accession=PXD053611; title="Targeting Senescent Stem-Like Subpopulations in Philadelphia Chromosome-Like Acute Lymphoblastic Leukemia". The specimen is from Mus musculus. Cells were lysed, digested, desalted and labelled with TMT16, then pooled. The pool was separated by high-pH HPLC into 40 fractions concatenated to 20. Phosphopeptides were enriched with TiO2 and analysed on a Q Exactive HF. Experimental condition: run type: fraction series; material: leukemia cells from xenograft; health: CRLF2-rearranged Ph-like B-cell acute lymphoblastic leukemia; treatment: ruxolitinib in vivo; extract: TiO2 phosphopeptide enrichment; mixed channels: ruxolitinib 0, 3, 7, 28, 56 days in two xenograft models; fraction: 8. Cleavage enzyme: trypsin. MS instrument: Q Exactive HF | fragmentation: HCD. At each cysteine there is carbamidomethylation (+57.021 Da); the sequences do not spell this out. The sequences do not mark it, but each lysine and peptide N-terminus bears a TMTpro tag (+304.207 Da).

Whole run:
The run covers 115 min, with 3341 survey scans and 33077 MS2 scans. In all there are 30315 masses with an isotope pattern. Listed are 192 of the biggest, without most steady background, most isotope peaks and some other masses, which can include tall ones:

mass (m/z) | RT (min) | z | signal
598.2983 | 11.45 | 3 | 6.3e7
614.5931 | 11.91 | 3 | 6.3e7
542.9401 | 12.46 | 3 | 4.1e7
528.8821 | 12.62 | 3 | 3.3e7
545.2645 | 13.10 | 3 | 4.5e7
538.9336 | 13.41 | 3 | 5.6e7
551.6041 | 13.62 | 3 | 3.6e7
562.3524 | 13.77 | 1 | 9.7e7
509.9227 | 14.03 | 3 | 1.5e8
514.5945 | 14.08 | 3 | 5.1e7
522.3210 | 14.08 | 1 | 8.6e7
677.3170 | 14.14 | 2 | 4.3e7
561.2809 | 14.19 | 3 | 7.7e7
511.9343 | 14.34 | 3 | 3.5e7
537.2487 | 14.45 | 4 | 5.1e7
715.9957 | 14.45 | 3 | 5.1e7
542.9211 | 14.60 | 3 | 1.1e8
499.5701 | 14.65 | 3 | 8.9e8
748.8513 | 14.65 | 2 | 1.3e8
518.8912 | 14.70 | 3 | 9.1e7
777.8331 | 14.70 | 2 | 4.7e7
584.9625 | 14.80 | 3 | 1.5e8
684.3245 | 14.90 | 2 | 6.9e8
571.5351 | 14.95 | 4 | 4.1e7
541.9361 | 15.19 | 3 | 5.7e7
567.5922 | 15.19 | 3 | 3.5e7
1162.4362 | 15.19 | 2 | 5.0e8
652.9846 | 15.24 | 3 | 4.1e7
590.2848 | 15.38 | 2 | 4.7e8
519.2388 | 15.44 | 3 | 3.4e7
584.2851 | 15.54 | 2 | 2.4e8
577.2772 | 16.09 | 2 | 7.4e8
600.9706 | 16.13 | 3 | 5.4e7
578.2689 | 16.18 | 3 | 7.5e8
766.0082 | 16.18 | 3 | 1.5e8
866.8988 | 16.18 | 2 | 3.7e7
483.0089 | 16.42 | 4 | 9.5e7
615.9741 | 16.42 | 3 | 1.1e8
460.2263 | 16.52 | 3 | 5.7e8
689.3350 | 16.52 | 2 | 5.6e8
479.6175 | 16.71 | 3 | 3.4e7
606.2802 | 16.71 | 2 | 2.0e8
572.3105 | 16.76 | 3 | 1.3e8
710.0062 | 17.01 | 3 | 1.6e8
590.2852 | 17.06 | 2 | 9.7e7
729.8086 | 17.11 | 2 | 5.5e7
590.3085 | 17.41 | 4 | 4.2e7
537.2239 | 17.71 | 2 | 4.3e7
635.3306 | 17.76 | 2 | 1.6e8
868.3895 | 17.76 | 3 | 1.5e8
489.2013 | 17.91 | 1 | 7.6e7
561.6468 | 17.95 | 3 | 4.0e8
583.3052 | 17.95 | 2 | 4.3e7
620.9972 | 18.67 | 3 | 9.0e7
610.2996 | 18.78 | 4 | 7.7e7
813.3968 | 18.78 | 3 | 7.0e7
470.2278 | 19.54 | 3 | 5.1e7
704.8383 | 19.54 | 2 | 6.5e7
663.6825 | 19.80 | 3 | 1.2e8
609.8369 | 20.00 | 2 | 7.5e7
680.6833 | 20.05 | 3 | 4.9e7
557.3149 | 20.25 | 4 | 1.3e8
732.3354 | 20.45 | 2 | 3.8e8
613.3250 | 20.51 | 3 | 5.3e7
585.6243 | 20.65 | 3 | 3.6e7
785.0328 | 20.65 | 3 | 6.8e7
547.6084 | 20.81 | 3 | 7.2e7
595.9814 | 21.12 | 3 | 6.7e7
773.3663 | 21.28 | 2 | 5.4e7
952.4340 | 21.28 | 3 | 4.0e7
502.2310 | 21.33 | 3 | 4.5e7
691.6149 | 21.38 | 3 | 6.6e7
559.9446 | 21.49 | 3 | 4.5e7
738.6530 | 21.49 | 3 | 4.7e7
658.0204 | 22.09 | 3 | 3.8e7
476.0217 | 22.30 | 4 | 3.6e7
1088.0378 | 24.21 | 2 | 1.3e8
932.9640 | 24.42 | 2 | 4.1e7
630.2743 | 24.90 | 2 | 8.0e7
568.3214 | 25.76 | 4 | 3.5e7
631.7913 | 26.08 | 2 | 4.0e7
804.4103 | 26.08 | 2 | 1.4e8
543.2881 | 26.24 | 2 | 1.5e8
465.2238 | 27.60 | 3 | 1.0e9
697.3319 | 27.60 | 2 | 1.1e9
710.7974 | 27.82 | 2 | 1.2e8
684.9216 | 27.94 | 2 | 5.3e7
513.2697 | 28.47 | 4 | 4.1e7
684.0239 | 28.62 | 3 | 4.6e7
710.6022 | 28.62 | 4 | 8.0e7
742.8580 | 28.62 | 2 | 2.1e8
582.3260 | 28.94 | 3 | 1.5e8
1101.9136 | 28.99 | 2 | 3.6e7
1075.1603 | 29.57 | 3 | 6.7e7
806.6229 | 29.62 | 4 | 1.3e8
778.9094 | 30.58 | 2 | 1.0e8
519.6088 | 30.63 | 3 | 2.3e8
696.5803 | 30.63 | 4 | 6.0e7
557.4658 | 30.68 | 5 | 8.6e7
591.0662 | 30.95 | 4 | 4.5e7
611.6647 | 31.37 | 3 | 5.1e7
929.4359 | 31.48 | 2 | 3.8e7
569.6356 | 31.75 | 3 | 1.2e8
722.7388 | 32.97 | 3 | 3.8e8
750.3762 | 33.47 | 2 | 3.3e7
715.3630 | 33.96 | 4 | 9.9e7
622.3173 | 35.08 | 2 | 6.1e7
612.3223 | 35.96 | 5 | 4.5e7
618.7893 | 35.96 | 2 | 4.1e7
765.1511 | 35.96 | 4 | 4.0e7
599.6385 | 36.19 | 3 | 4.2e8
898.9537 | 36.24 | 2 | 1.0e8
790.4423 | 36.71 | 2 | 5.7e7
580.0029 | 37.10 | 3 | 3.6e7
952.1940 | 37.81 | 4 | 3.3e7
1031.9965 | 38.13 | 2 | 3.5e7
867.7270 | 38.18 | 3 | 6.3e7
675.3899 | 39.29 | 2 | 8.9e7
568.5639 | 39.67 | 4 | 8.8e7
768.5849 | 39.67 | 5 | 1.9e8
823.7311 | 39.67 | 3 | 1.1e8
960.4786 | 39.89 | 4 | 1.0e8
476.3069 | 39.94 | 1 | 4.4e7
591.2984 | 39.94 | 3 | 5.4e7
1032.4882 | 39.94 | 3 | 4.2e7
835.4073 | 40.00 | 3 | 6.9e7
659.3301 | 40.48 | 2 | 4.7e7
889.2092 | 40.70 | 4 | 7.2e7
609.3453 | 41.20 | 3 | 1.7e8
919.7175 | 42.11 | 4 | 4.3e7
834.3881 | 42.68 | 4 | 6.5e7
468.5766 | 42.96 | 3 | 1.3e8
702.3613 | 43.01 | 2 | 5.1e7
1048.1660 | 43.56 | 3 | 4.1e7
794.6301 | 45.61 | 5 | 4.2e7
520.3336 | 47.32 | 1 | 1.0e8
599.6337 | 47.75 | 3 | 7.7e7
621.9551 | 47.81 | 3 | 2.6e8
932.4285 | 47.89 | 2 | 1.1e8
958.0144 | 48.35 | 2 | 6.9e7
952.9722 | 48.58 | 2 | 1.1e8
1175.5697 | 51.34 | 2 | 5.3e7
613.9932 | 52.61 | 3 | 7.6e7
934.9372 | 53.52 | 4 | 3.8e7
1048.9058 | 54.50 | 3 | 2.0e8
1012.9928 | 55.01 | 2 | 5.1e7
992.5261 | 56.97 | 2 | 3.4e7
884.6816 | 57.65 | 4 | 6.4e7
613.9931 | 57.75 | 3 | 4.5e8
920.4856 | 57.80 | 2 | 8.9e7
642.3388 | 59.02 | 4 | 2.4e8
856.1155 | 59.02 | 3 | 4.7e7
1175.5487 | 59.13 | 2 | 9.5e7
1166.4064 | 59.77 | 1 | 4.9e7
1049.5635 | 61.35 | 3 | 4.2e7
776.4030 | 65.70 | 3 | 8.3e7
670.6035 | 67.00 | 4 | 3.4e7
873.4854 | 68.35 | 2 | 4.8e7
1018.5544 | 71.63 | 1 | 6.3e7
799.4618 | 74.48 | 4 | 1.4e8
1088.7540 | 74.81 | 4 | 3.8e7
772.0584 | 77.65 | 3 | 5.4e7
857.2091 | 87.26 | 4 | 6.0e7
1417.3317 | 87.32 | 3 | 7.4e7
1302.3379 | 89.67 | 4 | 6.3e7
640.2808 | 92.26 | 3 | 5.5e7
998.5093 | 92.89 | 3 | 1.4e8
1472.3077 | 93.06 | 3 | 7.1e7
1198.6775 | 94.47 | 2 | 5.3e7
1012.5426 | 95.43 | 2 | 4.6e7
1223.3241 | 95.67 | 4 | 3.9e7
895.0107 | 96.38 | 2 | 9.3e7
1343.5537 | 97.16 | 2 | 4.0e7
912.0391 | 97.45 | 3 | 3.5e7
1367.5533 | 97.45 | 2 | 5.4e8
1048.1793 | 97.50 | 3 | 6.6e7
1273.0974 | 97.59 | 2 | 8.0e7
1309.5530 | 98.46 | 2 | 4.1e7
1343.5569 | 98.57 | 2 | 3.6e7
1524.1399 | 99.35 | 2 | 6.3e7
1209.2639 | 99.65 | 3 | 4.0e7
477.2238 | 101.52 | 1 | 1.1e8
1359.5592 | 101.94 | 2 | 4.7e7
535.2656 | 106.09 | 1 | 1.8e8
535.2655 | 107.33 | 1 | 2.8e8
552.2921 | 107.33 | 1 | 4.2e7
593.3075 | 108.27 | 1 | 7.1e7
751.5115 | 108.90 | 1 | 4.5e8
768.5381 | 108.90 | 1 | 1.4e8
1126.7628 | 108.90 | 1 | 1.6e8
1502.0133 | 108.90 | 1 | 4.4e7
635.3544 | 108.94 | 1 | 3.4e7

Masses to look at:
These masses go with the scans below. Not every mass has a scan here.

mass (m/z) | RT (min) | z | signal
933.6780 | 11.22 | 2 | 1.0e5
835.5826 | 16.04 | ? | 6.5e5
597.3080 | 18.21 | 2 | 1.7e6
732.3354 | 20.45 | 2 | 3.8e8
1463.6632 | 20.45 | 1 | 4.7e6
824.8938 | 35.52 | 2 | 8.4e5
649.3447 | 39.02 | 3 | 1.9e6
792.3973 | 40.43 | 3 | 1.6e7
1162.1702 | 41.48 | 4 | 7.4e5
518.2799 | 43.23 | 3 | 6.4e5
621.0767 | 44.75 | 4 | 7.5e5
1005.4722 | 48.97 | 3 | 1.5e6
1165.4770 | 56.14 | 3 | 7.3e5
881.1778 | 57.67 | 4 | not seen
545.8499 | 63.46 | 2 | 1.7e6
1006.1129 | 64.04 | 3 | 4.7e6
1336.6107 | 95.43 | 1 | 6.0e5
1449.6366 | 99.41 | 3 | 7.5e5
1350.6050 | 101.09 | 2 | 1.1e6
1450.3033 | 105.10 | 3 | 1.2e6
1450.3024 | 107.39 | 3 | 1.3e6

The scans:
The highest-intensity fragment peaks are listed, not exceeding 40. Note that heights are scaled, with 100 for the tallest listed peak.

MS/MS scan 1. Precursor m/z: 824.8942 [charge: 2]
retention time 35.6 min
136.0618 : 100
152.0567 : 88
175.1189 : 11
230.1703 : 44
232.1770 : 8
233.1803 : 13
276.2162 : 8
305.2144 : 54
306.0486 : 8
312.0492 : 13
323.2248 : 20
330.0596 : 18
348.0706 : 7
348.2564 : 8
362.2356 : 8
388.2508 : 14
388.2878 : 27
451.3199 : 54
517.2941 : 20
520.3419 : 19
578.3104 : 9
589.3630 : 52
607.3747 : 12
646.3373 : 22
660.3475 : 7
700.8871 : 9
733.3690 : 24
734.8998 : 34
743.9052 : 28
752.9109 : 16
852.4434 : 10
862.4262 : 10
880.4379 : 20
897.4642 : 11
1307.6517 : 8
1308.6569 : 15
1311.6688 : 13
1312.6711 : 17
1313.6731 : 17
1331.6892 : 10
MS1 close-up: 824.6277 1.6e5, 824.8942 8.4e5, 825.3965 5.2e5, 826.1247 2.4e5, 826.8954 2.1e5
Fragment annotation: 305.2144 = cleaved tag | 451.3199 = y(1) | 733.3690 = b(4)-CH4SO | 646.3373 = b(3)-CH4SO | 880.4379 = b(5)-CH4SO | 517.2941 = b(2)-CH4SO | 520.3419 = y(2)-H3PO4 | 607.3747 = y(3)-H3PO4
Call: M(ox)EESFSS(ph)K (probable)

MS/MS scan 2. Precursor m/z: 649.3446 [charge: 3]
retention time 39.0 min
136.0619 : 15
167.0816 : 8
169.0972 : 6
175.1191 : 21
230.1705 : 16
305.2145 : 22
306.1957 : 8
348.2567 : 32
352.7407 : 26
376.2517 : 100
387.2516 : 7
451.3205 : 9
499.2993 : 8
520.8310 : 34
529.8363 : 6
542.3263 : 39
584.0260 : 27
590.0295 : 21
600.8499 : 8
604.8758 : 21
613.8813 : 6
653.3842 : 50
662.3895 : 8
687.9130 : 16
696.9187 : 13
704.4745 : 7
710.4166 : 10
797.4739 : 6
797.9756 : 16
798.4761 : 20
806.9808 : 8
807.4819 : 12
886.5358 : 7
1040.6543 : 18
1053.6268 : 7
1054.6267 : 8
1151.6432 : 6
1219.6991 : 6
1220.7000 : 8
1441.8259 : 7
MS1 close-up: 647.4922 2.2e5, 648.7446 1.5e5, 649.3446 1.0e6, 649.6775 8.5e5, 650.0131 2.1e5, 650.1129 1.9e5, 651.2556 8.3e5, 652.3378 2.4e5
Fragment annotation: 376.2517 = b(1) | 542.3263 = b(3)-H3PO4 | 520.8310 = y(7)-H3PO4++ | 348.2567 = a(1) | 352.7407 = y(3)++ | 305.2145 = cleaved tag | 175.1191 = y(1) | 604.8758 = y(9)-H3PO4++ | 1040.6543 = y(7)-H3PO4 | 807.4819 = b(6)-H3PO4 | 710.4166 = b(5)-H3PO4 | 704.4745 = y(3) | 387.2516 = y(4)-H3PO4++ | 169.0972 = int(PA)
Call: APS(ph)PAPAVS(ph)PKR (probable)

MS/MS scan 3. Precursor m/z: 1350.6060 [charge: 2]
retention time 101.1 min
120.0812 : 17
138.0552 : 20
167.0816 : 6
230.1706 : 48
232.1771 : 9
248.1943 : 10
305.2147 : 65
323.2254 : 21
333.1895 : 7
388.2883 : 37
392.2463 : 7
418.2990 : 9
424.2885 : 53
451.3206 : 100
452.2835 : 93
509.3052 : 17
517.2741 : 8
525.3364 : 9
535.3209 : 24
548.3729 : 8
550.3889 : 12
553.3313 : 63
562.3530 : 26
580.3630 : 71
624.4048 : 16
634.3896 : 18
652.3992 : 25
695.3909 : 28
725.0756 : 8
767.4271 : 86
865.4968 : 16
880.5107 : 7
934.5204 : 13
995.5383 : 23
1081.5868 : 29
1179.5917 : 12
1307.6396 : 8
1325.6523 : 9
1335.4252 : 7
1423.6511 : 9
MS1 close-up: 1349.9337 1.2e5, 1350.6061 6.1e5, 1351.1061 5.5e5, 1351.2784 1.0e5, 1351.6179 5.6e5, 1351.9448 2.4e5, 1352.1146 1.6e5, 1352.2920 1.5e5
Fragment annotation: 451.3206 = y(1) | 452.2835 = b(1) | 767.4271 = b(4) | 580.3630 = y(2) | 305.2147 = cleaved tag | 553.3313 = b(2) | 424.2885 = a(1) | 1081.5868 = y(7)-H3PO4 | 695.3909 = y(3) | 562.3530 = y(2)-H2O | 652.3992 = b(3) | 535.3209 = b(2)-H2O | 995.5383 = b(6) | 634.3896 = b(3)-H2O | 120.0812 = F immonium | 624.4048 = a(3) | 865.4968 = y(5) | 934.5204 = y(6)-H3PO4 | 1179.5917 = b(8)-H3PO4 | 1325.6523 = y(9)-H3PO4 | 525.3364 = a(2) | 880.5107 = b(5)
Call: FTVDLDS(ph)DEDFS(ph)GLDEK (probable)

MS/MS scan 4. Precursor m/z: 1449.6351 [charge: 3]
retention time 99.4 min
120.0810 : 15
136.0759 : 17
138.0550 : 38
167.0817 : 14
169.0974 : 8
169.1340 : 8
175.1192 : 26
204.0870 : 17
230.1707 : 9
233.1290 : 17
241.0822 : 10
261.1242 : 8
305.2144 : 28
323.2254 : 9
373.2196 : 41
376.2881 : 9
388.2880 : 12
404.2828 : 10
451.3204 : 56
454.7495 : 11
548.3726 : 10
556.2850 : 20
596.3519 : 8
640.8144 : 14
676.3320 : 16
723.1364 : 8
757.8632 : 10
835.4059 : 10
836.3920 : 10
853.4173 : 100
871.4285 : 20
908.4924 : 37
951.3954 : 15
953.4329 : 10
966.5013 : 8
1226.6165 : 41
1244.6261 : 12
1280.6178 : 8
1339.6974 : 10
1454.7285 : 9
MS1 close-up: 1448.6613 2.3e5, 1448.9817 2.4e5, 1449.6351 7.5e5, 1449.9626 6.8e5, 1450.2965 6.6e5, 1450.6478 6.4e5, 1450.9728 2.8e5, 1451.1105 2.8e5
Fragment annotation: 853.4173 = y(8)-H3PO4 | 1226.6165 = y(11)-H3PO4 | 373.2196 = y(3) | 908.4924 = b(5) | 305.2144 = cleaved tag | 175.1192 = y(1) | 556.2850 = y(5)-H3PO4 | 233.1290 = int(PY-CO) | 136.0759 = Y immonium | 676.3320 = b(9)++ | 951.3954 = y(8) | 120.0810 = F immonium | 640.8144 = b(8)++ | 454.7495 = b(5)++ | 1339.6974 = y(12)-H3PO4 | 757.8632 = b(10)++ | 953.4329 = b(13)++ | 1454.7285 = y(13)-H3PO4 | 169.0974 = int(PA) | 1280.6178 = b(8) | 261.1242 = int(PY) | 966.5013 = y(9)-H3PO4
Call: RANFDEENAYFEDEEEDSSNVDLPYIPAENS(ph)PTR (probable)

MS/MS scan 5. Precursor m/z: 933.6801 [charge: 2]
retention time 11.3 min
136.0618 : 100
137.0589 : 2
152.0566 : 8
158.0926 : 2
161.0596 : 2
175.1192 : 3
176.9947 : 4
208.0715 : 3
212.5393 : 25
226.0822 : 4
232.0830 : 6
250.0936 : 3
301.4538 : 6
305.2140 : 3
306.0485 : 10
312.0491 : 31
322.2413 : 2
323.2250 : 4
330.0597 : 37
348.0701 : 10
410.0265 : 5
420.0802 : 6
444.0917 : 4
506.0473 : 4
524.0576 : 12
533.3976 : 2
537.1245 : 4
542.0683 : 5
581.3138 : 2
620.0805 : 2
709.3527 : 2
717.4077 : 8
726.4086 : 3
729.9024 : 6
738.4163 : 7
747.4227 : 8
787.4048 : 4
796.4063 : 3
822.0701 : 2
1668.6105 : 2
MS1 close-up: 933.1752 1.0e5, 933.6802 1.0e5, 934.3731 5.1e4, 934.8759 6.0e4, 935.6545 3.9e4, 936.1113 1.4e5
Fragment annotation: nothing assigned
Call: unknown

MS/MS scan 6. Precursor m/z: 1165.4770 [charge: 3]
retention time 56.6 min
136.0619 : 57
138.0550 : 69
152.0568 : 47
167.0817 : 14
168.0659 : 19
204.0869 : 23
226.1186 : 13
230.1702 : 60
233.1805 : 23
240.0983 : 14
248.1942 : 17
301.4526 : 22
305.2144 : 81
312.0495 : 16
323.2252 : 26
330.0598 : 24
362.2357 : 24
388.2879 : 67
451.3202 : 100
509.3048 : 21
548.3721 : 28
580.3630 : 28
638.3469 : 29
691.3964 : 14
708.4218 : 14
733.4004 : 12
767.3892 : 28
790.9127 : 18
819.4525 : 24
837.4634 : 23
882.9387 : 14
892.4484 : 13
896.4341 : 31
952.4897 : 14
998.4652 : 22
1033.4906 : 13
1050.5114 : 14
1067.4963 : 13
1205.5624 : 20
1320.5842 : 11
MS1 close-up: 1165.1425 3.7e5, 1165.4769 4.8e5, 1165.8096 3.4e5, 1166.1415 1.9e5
Fragment annotation: nothing assigned
Call: not identified

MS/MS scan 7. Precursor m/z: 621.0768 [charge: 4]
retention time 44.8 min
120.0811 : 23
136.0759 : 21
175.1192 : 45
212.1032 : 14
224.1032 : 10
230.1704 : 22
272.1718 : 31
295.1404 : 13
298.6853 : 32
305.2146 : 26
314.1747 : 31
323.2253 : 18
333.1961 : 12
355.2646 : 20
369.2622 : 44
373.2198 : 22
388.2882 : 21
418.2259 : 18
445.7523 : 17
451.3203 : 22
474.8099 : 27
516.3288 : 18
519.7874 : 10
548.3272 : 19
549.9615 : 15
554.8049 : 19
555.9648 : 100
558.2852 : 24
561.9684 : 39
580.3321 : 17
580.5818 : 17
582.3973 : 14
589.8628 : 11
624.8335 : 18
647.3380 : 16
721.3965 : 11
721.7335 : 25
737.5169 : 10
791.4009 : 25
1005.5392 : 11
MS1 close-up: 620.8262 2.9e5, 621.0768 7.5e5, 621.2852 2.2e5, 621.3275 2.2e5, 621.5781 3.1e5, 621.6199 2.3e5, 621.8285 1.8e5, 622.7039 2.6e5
Fragment annotation: 175.1192 = y(1) | 369.2622 = b(1)++ | 298.6853 = y(5)++ | 272.1718 = y(2) | 474.8099 = b(3)++ | 305.2146 = cleaved tag | 120.0811 = F immonium | 136.0759 = Y immonium | 548.3272 = b(4)++ | 445.7523 = y(9)-H3PO4++ | 333.1961 = y(6)-H3PO4++ | 737.5169 = b(1)
Call: KPNM(ox)FYSGPAS(ph)PARPR selected as M+1 (favoured)

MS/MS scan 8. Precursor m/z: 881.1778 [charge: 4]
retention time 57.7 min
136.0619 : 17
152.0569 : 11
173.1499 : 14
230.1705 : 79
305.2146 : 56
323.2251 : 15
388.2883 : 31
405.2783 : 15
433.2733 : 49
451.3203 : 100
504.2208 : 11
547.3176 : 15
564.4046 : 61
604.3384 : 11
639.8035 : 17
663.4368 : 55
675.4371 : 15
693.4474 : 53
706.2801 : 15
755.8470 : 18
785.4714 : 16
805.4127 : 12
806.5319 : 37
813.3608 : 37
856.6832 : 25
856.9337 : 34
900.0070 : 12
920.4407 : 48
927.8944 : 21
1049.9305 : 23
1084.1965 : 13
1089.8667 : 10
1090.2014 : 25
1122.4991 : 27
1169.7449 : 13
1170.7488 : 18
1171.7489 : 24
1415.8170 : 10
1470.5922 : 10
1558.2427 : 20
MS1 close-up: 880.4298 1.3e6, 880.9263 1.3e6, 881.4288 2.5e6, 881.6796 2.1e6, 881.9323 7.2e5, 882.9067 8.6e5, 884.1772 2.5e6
Fragment annotation: 451.3203 = y(1) | 564.4046 = y(2) | 305.2146 = cleaved tag | 663.4368 = y(6)++ | 693.4474 = y(3) | 433.2733 = b(1) | 920.4407 = b(6) | 806.5319 = y(4) | 813.3608 = b(12)-H3PO4++ | 856.9337 = p-H3PO4++++ 13C | 1122.4991 = b(8) | 856.6832 = p-H3PO4++++ | 1049.9305 = b(16)-H3PO4++ | 927.8944 = b(14)-H3PO4++ | 755.8470 = b(11)-H3PO4++ | 639.8035 = b(9)++ | 785.4714 = y(8)++ | 675.4371 = y(3)-H2O | 547.3176 = b(2) | 405.2783 = a(1) | 900.0070 = y(10)++ | 805.4127 = b(5) | 604.3384 = b(3)
Call: QNGSNDSDRYS(ph)DNDEDSKIELK (secure)

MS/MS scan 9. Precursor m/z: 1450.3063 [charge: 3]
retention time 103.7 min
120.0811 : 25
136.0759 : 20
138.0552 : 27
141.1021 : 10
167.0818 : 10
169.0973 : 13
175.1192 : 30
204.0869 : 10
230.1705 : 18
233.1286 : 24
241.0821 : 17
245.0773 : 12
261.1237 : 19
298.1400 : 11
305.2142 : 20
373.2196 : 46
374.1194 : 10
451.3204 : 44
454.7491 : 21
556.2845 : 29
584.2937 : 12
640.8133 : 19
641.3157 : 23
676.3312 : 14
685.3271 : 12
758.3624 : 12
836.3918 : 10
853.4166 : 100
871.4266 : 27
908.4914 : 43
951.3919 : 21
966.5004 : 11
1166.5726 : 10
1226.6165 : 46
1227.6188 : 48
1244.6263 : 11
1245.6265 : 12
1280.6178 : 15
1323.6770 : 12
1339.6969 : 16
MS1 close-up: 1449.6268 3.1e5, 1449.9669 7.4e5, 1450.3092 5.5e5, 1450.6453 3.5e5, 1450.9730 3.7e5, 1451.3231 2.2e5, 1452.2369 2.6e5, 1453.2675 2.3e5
Fragment annotation: 853.4166 = y(8)-H3PO4 | 1227.6188 = y(11)-H3PO4 13C | 1226.6165 = y(11)-H3PO4 | 373.2196 = y(3) | 908.4914 = b(5) | 175.1192 = y(1) | 556.2845 = y(5)-H3PO4 | 120.0811 = F immonium | 233.1286 = int(PY-CO) | 641.3157 = b(8)++ 13C | 951.3919 = y(8) | 454.7491 = b(5)++ | 305.2142 = cleaved tag | 136.0759 = Y immonium | 640.8133 = b(8)++ | 261.1237 = int(PY) | 1339.6969 = y(12)-H3PO4 | 1280.6178 = b(8) | 676.3312 = b(9)++ | 169.0973 = int(PA) | 685.3271 = y(6)-H3PO4 | 245.0773 = int(DE) | 298.1400 = int(PAE) | 966.5004 = y(9)-H3PO4 | 141.1021 = int(PA-CO) | 1166.5726 = b(7) | 374.1194 = int(DEE)
Call: RANFDEENAYFEDEEEDSSNVDLPYIPAENS(ph)PTR selected as M+2 (probable)

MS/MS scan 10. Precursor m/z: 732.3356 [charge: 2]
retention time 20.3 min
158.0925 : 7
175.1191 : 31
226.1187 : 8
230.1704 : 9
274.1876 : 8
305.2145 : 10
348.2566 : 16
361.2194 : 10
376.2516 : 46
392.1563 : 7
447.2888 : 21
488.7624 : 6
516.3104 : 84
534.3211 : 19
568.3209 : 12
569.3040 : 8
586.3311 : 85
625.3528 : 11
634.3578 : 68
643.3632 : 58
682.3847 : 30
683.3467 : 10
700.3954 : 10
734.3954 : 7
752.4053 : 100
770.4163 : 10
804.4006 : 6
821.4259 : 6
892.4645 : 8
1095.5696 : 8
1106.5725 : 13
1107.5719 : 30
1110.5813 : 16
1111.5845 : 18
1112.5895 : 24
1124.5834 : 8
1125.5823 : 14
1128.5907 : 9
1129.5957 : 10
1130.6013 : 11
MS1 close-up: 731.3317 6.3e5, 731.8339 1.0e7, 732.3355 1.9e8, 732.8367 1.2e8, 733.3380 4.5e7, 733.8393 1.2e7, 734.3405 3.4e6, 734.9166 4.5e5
Fragment annotation: 752.4053 = y(7)-H3PO4 | 586.3311 = y(5) | 516.3104 = b(3)-H3PO4 | 376.2516 = b(1) | 175.1191 = y(1) | 447.2888 = b(2) | 348.2566 = a(1) | 568.3209 = y(5)-H2O | 305.2145 = cleaved tag | 683.3467 = p-H3PO4++ | 361.2194 = y(3) | 226.1187 = int(PQ) | 274.1876 = y(2) | 569.3040 = y(5)-NH3 | 158.0925 = y(1)-NH3
Call: AAS(ph)PS(ph)PQSVR (secure)

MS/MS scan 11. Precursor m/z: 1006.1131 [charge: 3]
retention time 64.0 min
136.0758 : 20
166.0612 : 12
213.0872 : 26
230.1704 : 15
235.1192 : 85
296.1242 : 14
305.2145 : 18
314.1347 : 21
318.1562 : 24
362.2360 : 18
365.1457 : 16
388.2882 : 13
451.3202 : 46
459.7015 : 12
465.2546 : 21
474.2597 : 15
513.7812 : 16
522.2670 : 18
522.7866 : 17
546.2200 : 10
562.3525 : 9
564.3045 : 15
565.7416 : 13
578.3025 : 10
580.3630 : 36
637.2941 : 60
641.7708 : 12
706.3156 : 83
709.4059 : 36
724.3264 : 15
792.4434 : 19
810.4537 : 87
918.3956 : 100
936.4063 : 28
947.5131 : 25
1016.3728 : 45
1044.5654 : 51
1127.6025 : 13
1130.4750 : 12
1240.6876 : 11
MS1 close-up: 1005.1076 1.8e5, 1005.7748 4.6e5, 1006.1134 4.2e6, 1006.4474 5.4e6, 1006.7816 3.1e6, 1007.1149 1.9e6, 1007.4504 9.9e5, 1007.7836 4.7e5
Fragment annotation: 918.3956 = b(6)-H3PO4 | 810.4537 = y(4) | 235.1192 = int(PH) | 706.3156 = b(4)-H3PO4 | 637.2941 = b(3) | 1044.5654 = y(6) | 451.3202 = y(1) | 1016.3728 = b(6) | 709.4059 = y(3) | 580.3630 = y(2) | 213.0872 = int(PD) | 947.5131 = y(5) | 314.1347 = int(PDT) | 465.2546 = y(5)-H2O++ | 136.0758 = Y immonium | 792.4434 = y(4)-H2O | 305.2145 = cleaved tag | 522.2670 = b(2) | 362.2360 = b(1) | 522.7866 = y(6)++ | 513.7812 = y(6)-H2O++ | 564.3045 = y(7)-H3PO4++ | 474.2597 = y(5)++ | 296.1242 = int(PDT-H2O) | 1127.6025 = y(7)-H3PO4 | 1130.4750 = b(8)-H3PO4 | 1240.6876 = y(8)-H3PO4 | 562.3525 = y(2)-H2O
Call: GCDS(ph)PDPDTSYVLT(ph)PHTEEK (secure)

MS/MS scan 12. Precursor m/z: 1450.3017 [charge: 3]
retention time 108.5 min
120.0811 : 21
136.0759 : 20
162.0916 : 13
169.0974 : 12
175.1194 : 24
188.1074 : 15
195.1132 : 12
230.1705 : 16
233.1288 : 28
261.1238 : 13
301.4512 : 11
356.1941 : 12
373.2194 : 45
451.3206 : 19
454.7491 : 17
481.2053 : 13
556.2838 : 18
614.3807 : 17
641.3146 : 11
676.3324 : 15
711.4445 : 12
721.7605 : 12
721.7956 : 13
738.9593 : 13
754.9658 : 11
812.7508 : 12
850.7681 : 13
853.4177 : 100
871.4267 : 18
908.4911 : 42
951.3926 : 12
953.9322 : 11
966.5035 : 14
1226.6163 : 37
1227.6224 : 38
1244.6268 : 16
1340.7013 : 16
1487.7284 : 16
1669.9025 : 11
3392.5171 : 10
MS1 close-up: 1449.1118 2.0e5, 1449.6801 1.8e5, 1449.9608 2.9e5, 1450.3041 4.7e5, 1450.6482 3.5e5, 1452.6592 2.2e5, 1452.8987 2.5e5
Fragment annotation: 853.4177 = y(8)-H3PO4 | 373.2194 = y(3) | 908.4911 = b(5) | 1227.6224 = y(11)-H3PO4 13C | 1226.6163 = y(11)-H3PO4 | 233.1288 = int(PY-CO) | 175.1194 = y(1) | 120.0811 = F immonium | 136.0759 = Y immonium | 556.2838 = y(5)-H3PO4 | 454.7491 = b(5)++ | 676.3324 = b(9)++ | 966.5035 = y(9)-H3PO4 | 261.1238 = int(PY) | 356.1941 = y(3)-NH3 | 951.3926 = y(8) | 169.0974 = int(PA)
Call: RANFDEENAYFEDEEEDSSNVDLPYIPAENS(ph)PTR selected as M+2 (uncertain)

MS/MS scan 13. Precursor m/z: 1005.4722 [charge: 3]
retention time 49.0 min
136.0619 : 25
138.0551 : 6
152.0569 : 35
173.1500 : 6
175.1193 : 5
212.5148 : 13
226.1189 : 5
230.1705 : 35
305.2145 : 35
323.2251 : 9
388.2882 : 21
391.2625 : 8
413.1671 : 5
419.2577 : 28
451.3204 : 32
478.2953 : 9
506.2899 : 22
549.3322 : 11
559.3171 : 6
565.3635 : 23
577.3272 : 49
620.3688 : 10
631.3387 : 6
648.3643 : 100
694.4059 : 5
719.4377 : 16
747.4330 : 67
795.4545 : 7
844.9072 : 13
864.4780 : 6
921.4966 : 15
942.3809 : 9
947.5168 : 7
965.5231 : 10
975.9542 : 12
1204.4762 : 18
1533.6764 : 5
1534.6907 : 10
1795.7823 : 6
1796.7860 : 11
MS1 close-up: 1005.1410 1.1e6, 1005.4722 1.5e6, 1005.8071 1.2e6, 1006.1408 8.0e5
Fragment annotation: 648.3643 = b(4) | 747.4330 = b(5) | 577.3272 = b(3) | 305.2145 = cleaved tag | 451.3204 = y(1) | 419.2577 = b(1) | 565.3635 = y(2) | 506.2899 = b(2) | 719.4377 = a(5) | 844.9072 = b(13)++ | 975.9542 = b(15)++ | 549.3322 = a(3) | 965.5231 = y(6)-H3PO4 | 620.3688 = a(4) | 478.2953 = a(2) | 391.2625 = a(1) | 795.4545 = y(4) | 864.4780 = y(5)-H3PO4 | 559.3171 = b(3)-H2O | 631.3387 = b(4)-NH3 | 413.1671 = int(PGEE) | 694.4059 = y(3)
Call: NSAAVPGEEEREDFDTS(ph)TENK selected as M+1 (favoured); else NSAAVPGEEEREDFDT(ph)STENK selected as M+1 (outside chance)

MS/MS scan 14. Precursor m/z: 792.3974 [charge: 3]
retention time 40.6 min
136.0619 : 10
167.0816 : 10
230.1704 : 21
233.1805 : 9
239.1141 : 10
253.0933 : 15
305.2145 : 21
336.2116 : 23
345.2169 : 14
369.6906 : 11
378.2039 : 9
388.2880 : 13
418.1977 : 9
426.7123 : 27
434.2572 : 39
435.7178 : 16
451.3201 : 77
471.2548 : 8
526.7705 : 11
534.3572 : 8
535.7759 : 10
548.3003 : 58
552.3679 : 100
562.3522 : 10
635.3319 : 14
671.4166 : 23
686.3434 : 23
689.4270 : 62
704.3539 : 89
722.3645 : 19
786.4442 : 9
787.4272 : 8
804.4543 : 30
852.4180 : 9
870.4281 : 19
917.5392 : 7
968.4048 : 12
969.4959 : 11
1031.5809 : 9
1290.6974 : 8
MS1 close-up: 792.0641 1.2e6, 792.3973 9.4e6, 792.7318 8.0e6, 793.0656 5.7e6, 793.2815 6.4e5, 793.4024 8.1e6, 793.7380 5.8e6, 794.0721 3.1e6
Fragment annotation: 552.3679 = y(2) | 704.3539 = b(4)-H3PO4 | 451.3201 = y(1) | 689.4270 = y(3) | 548.3003 = b(2) | 434.2572 = b(1) | 804.4543 = y(4) | 336.2116 = y(3)-H2O++ | 671.4166 = y(3)-H2O | 305.2145 = cleaved tag | 253.0933 = int(DH) | 635.3319 = b(3) | 345.2169 = y(3)++ | 968.4048 = b(6)-H2O | 239.1141 = int(HT) | 1031.5809 = y(6) | 786.4442 = y(4)-H2O | 1290.6974 = y(9) | 534.3572 = y(2)-H2O | 787.4272 = y(12)++ | 917.5392 = y(5)
Call: ENSS(ph)PSVTSANLDHTK (favoured); else ENSSPS(ph)VTSANLDHTK (outside chance)

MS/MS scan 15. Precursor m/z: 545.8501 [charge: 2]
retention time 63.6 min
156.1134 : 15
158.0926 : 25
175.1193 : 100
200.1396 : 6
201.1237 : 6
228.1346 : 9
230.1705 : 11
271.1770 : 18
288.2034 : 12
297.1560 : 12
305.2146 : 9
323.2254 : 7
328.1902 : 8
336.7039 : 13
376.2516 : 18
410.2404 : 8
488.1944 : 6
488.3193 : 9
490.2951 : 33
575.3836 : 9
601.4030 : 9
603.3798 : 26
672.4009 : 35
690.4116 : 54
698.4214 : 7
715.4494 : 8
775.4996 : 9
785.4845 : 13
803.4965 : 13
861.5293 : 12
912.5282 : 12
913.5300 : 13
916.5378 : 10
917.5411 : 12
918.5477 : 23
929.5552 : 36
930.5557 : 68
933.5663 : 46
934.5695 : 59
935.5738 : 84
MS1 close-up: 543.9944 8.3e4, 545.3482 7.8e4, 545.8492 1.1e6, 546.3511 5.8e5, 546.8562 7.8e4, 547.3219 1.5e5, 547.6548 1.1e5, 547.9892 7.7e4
Fragment annotation: 175.1193 = y(1) | 690.4116 = b(4) | 672.4009 = b(4)-H2O | 490.2951 = b(2) | 603.3798 = b(3) | 158.0926 = y(1)-NH3 | 271.1770 = y(2)-NH3 | 376.2516 = b(1) | 785.4845 = b(5)-H2O | 803.4965 = b(5) | 288.2034 = y(2) | 305.2146 = cleaved tag | 775.4996 = a(5) | 488.3193 = y(4) | 575.3836 = a(3) | 601.4030 = y(5) | 228.1346 = int(NL) | 715.4494 = y(6) | 698.4214 = y(6)-NH3 | 200.1396 = int(NL-CO) | 201.1237 = int(LS)
Call: ANLSLLR (secure)

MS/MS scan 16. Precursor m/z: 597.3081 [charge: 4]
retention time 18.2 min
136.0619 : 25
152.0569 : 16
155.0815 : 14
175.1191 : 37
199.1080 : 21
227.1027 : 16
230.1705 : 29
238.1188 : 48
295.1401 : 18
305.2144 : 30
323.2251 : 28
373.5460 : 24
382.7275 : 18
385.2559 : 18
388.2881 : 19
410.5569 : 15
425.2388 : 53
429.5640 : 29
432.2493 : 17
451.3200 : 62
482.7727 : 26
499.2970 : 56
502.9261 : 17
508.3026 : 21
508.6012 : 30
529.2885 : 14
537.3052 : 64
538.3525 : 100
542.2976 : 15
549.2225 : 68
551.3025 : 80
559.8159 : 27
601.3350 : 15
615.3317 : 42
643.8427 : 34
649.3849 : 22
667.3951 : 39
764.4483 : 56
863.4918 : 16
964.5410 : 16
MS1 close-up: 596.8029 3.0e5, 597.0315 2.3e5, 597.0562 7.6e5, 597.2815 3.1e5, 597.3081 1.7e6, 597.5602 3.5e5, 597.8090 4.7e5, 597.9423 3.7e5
Fragment annotation: 538.3525 = y(2) | 551.3025 = b(7)++ | 451.3200 = y(1) | 764.4483 = y(4) | 615.3317 = b(8)++ | 667.3951 = y(3) | 643.8427 = b(9)++ | 305.2144 = cleaved tag | 429.5640 = b(9)+++ | 482.7727 = b(6)++ | 649.3849 = y(3)-H2O | 199.1080 = int(PE-CO) | 382.7275 = y(4)++ | 432.2493 = b(5)++ | 964.5410 = b(6) | 227.1027 = int(PE) | 863.4918 = b(5) | 542.2976 = b(7)-H2O++ | 410.5569 = b(8)+++ | 155.0815 = int(GP)
Call: RVSSETHQGPGT(ph)PESK selected as M+1 (secure)

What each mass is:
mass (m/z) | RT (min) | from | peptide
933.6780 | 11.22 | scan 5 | not assigned
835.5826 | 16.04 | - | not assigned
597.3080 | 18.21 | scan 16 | RVSSETHQGPGT(ph)PESK selected as M+1
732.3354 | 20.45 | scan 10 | AAS(ph)PS(ph)PQSVR
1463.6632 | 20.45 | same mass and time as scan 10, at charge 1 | AAS(ph)PS(ph)PQSVR
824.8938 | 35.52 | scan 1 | M(ox)EESFSS(ph)K
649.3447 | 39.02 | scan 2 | APS(ph)PAPAVS(ph)PKR
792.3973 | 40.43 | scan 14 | ENSS(ph)PSVTSANLDHTK (site uncertain)
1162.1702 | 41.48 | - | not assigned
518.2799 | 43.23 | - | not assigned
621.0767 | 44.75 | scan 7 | KPNM(ox)FYSGPAS(ph)PARPR selected as M+1 (uncertain)
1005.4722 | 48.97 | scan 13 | NSAAVPGEEEREDFDTS(ph)TENK selected as M+1 (site uncertain)
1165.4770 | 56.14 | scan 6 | not assigned
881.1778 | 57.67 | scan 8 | QNGSNDSDRYS(ph)DNDEDSKIELK
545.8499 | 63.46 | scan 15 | ANLSLLR
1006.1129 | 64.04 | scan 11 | GCDS(ph)PDPDTSYVLT(ph)PHTEEK
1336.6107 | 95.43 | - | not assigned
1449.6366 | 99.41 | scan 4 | RANFDEENAYFEDEEEDSSNVDLPYIPAENS(ph)PTR
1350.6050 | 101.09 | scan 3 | FTVDLDS(ph)DEDFS(ph)GLDEK
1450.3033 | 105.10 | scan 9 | RANFDEENAYFEDEEEDSSNVDLPYIPAENS(ph)PTR selected as M+2
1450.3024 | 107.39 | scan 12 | RANFDEENAYFEDEEEDSSNVDLPYIPAENS(ph)PTR selected as M+2 (uncertain)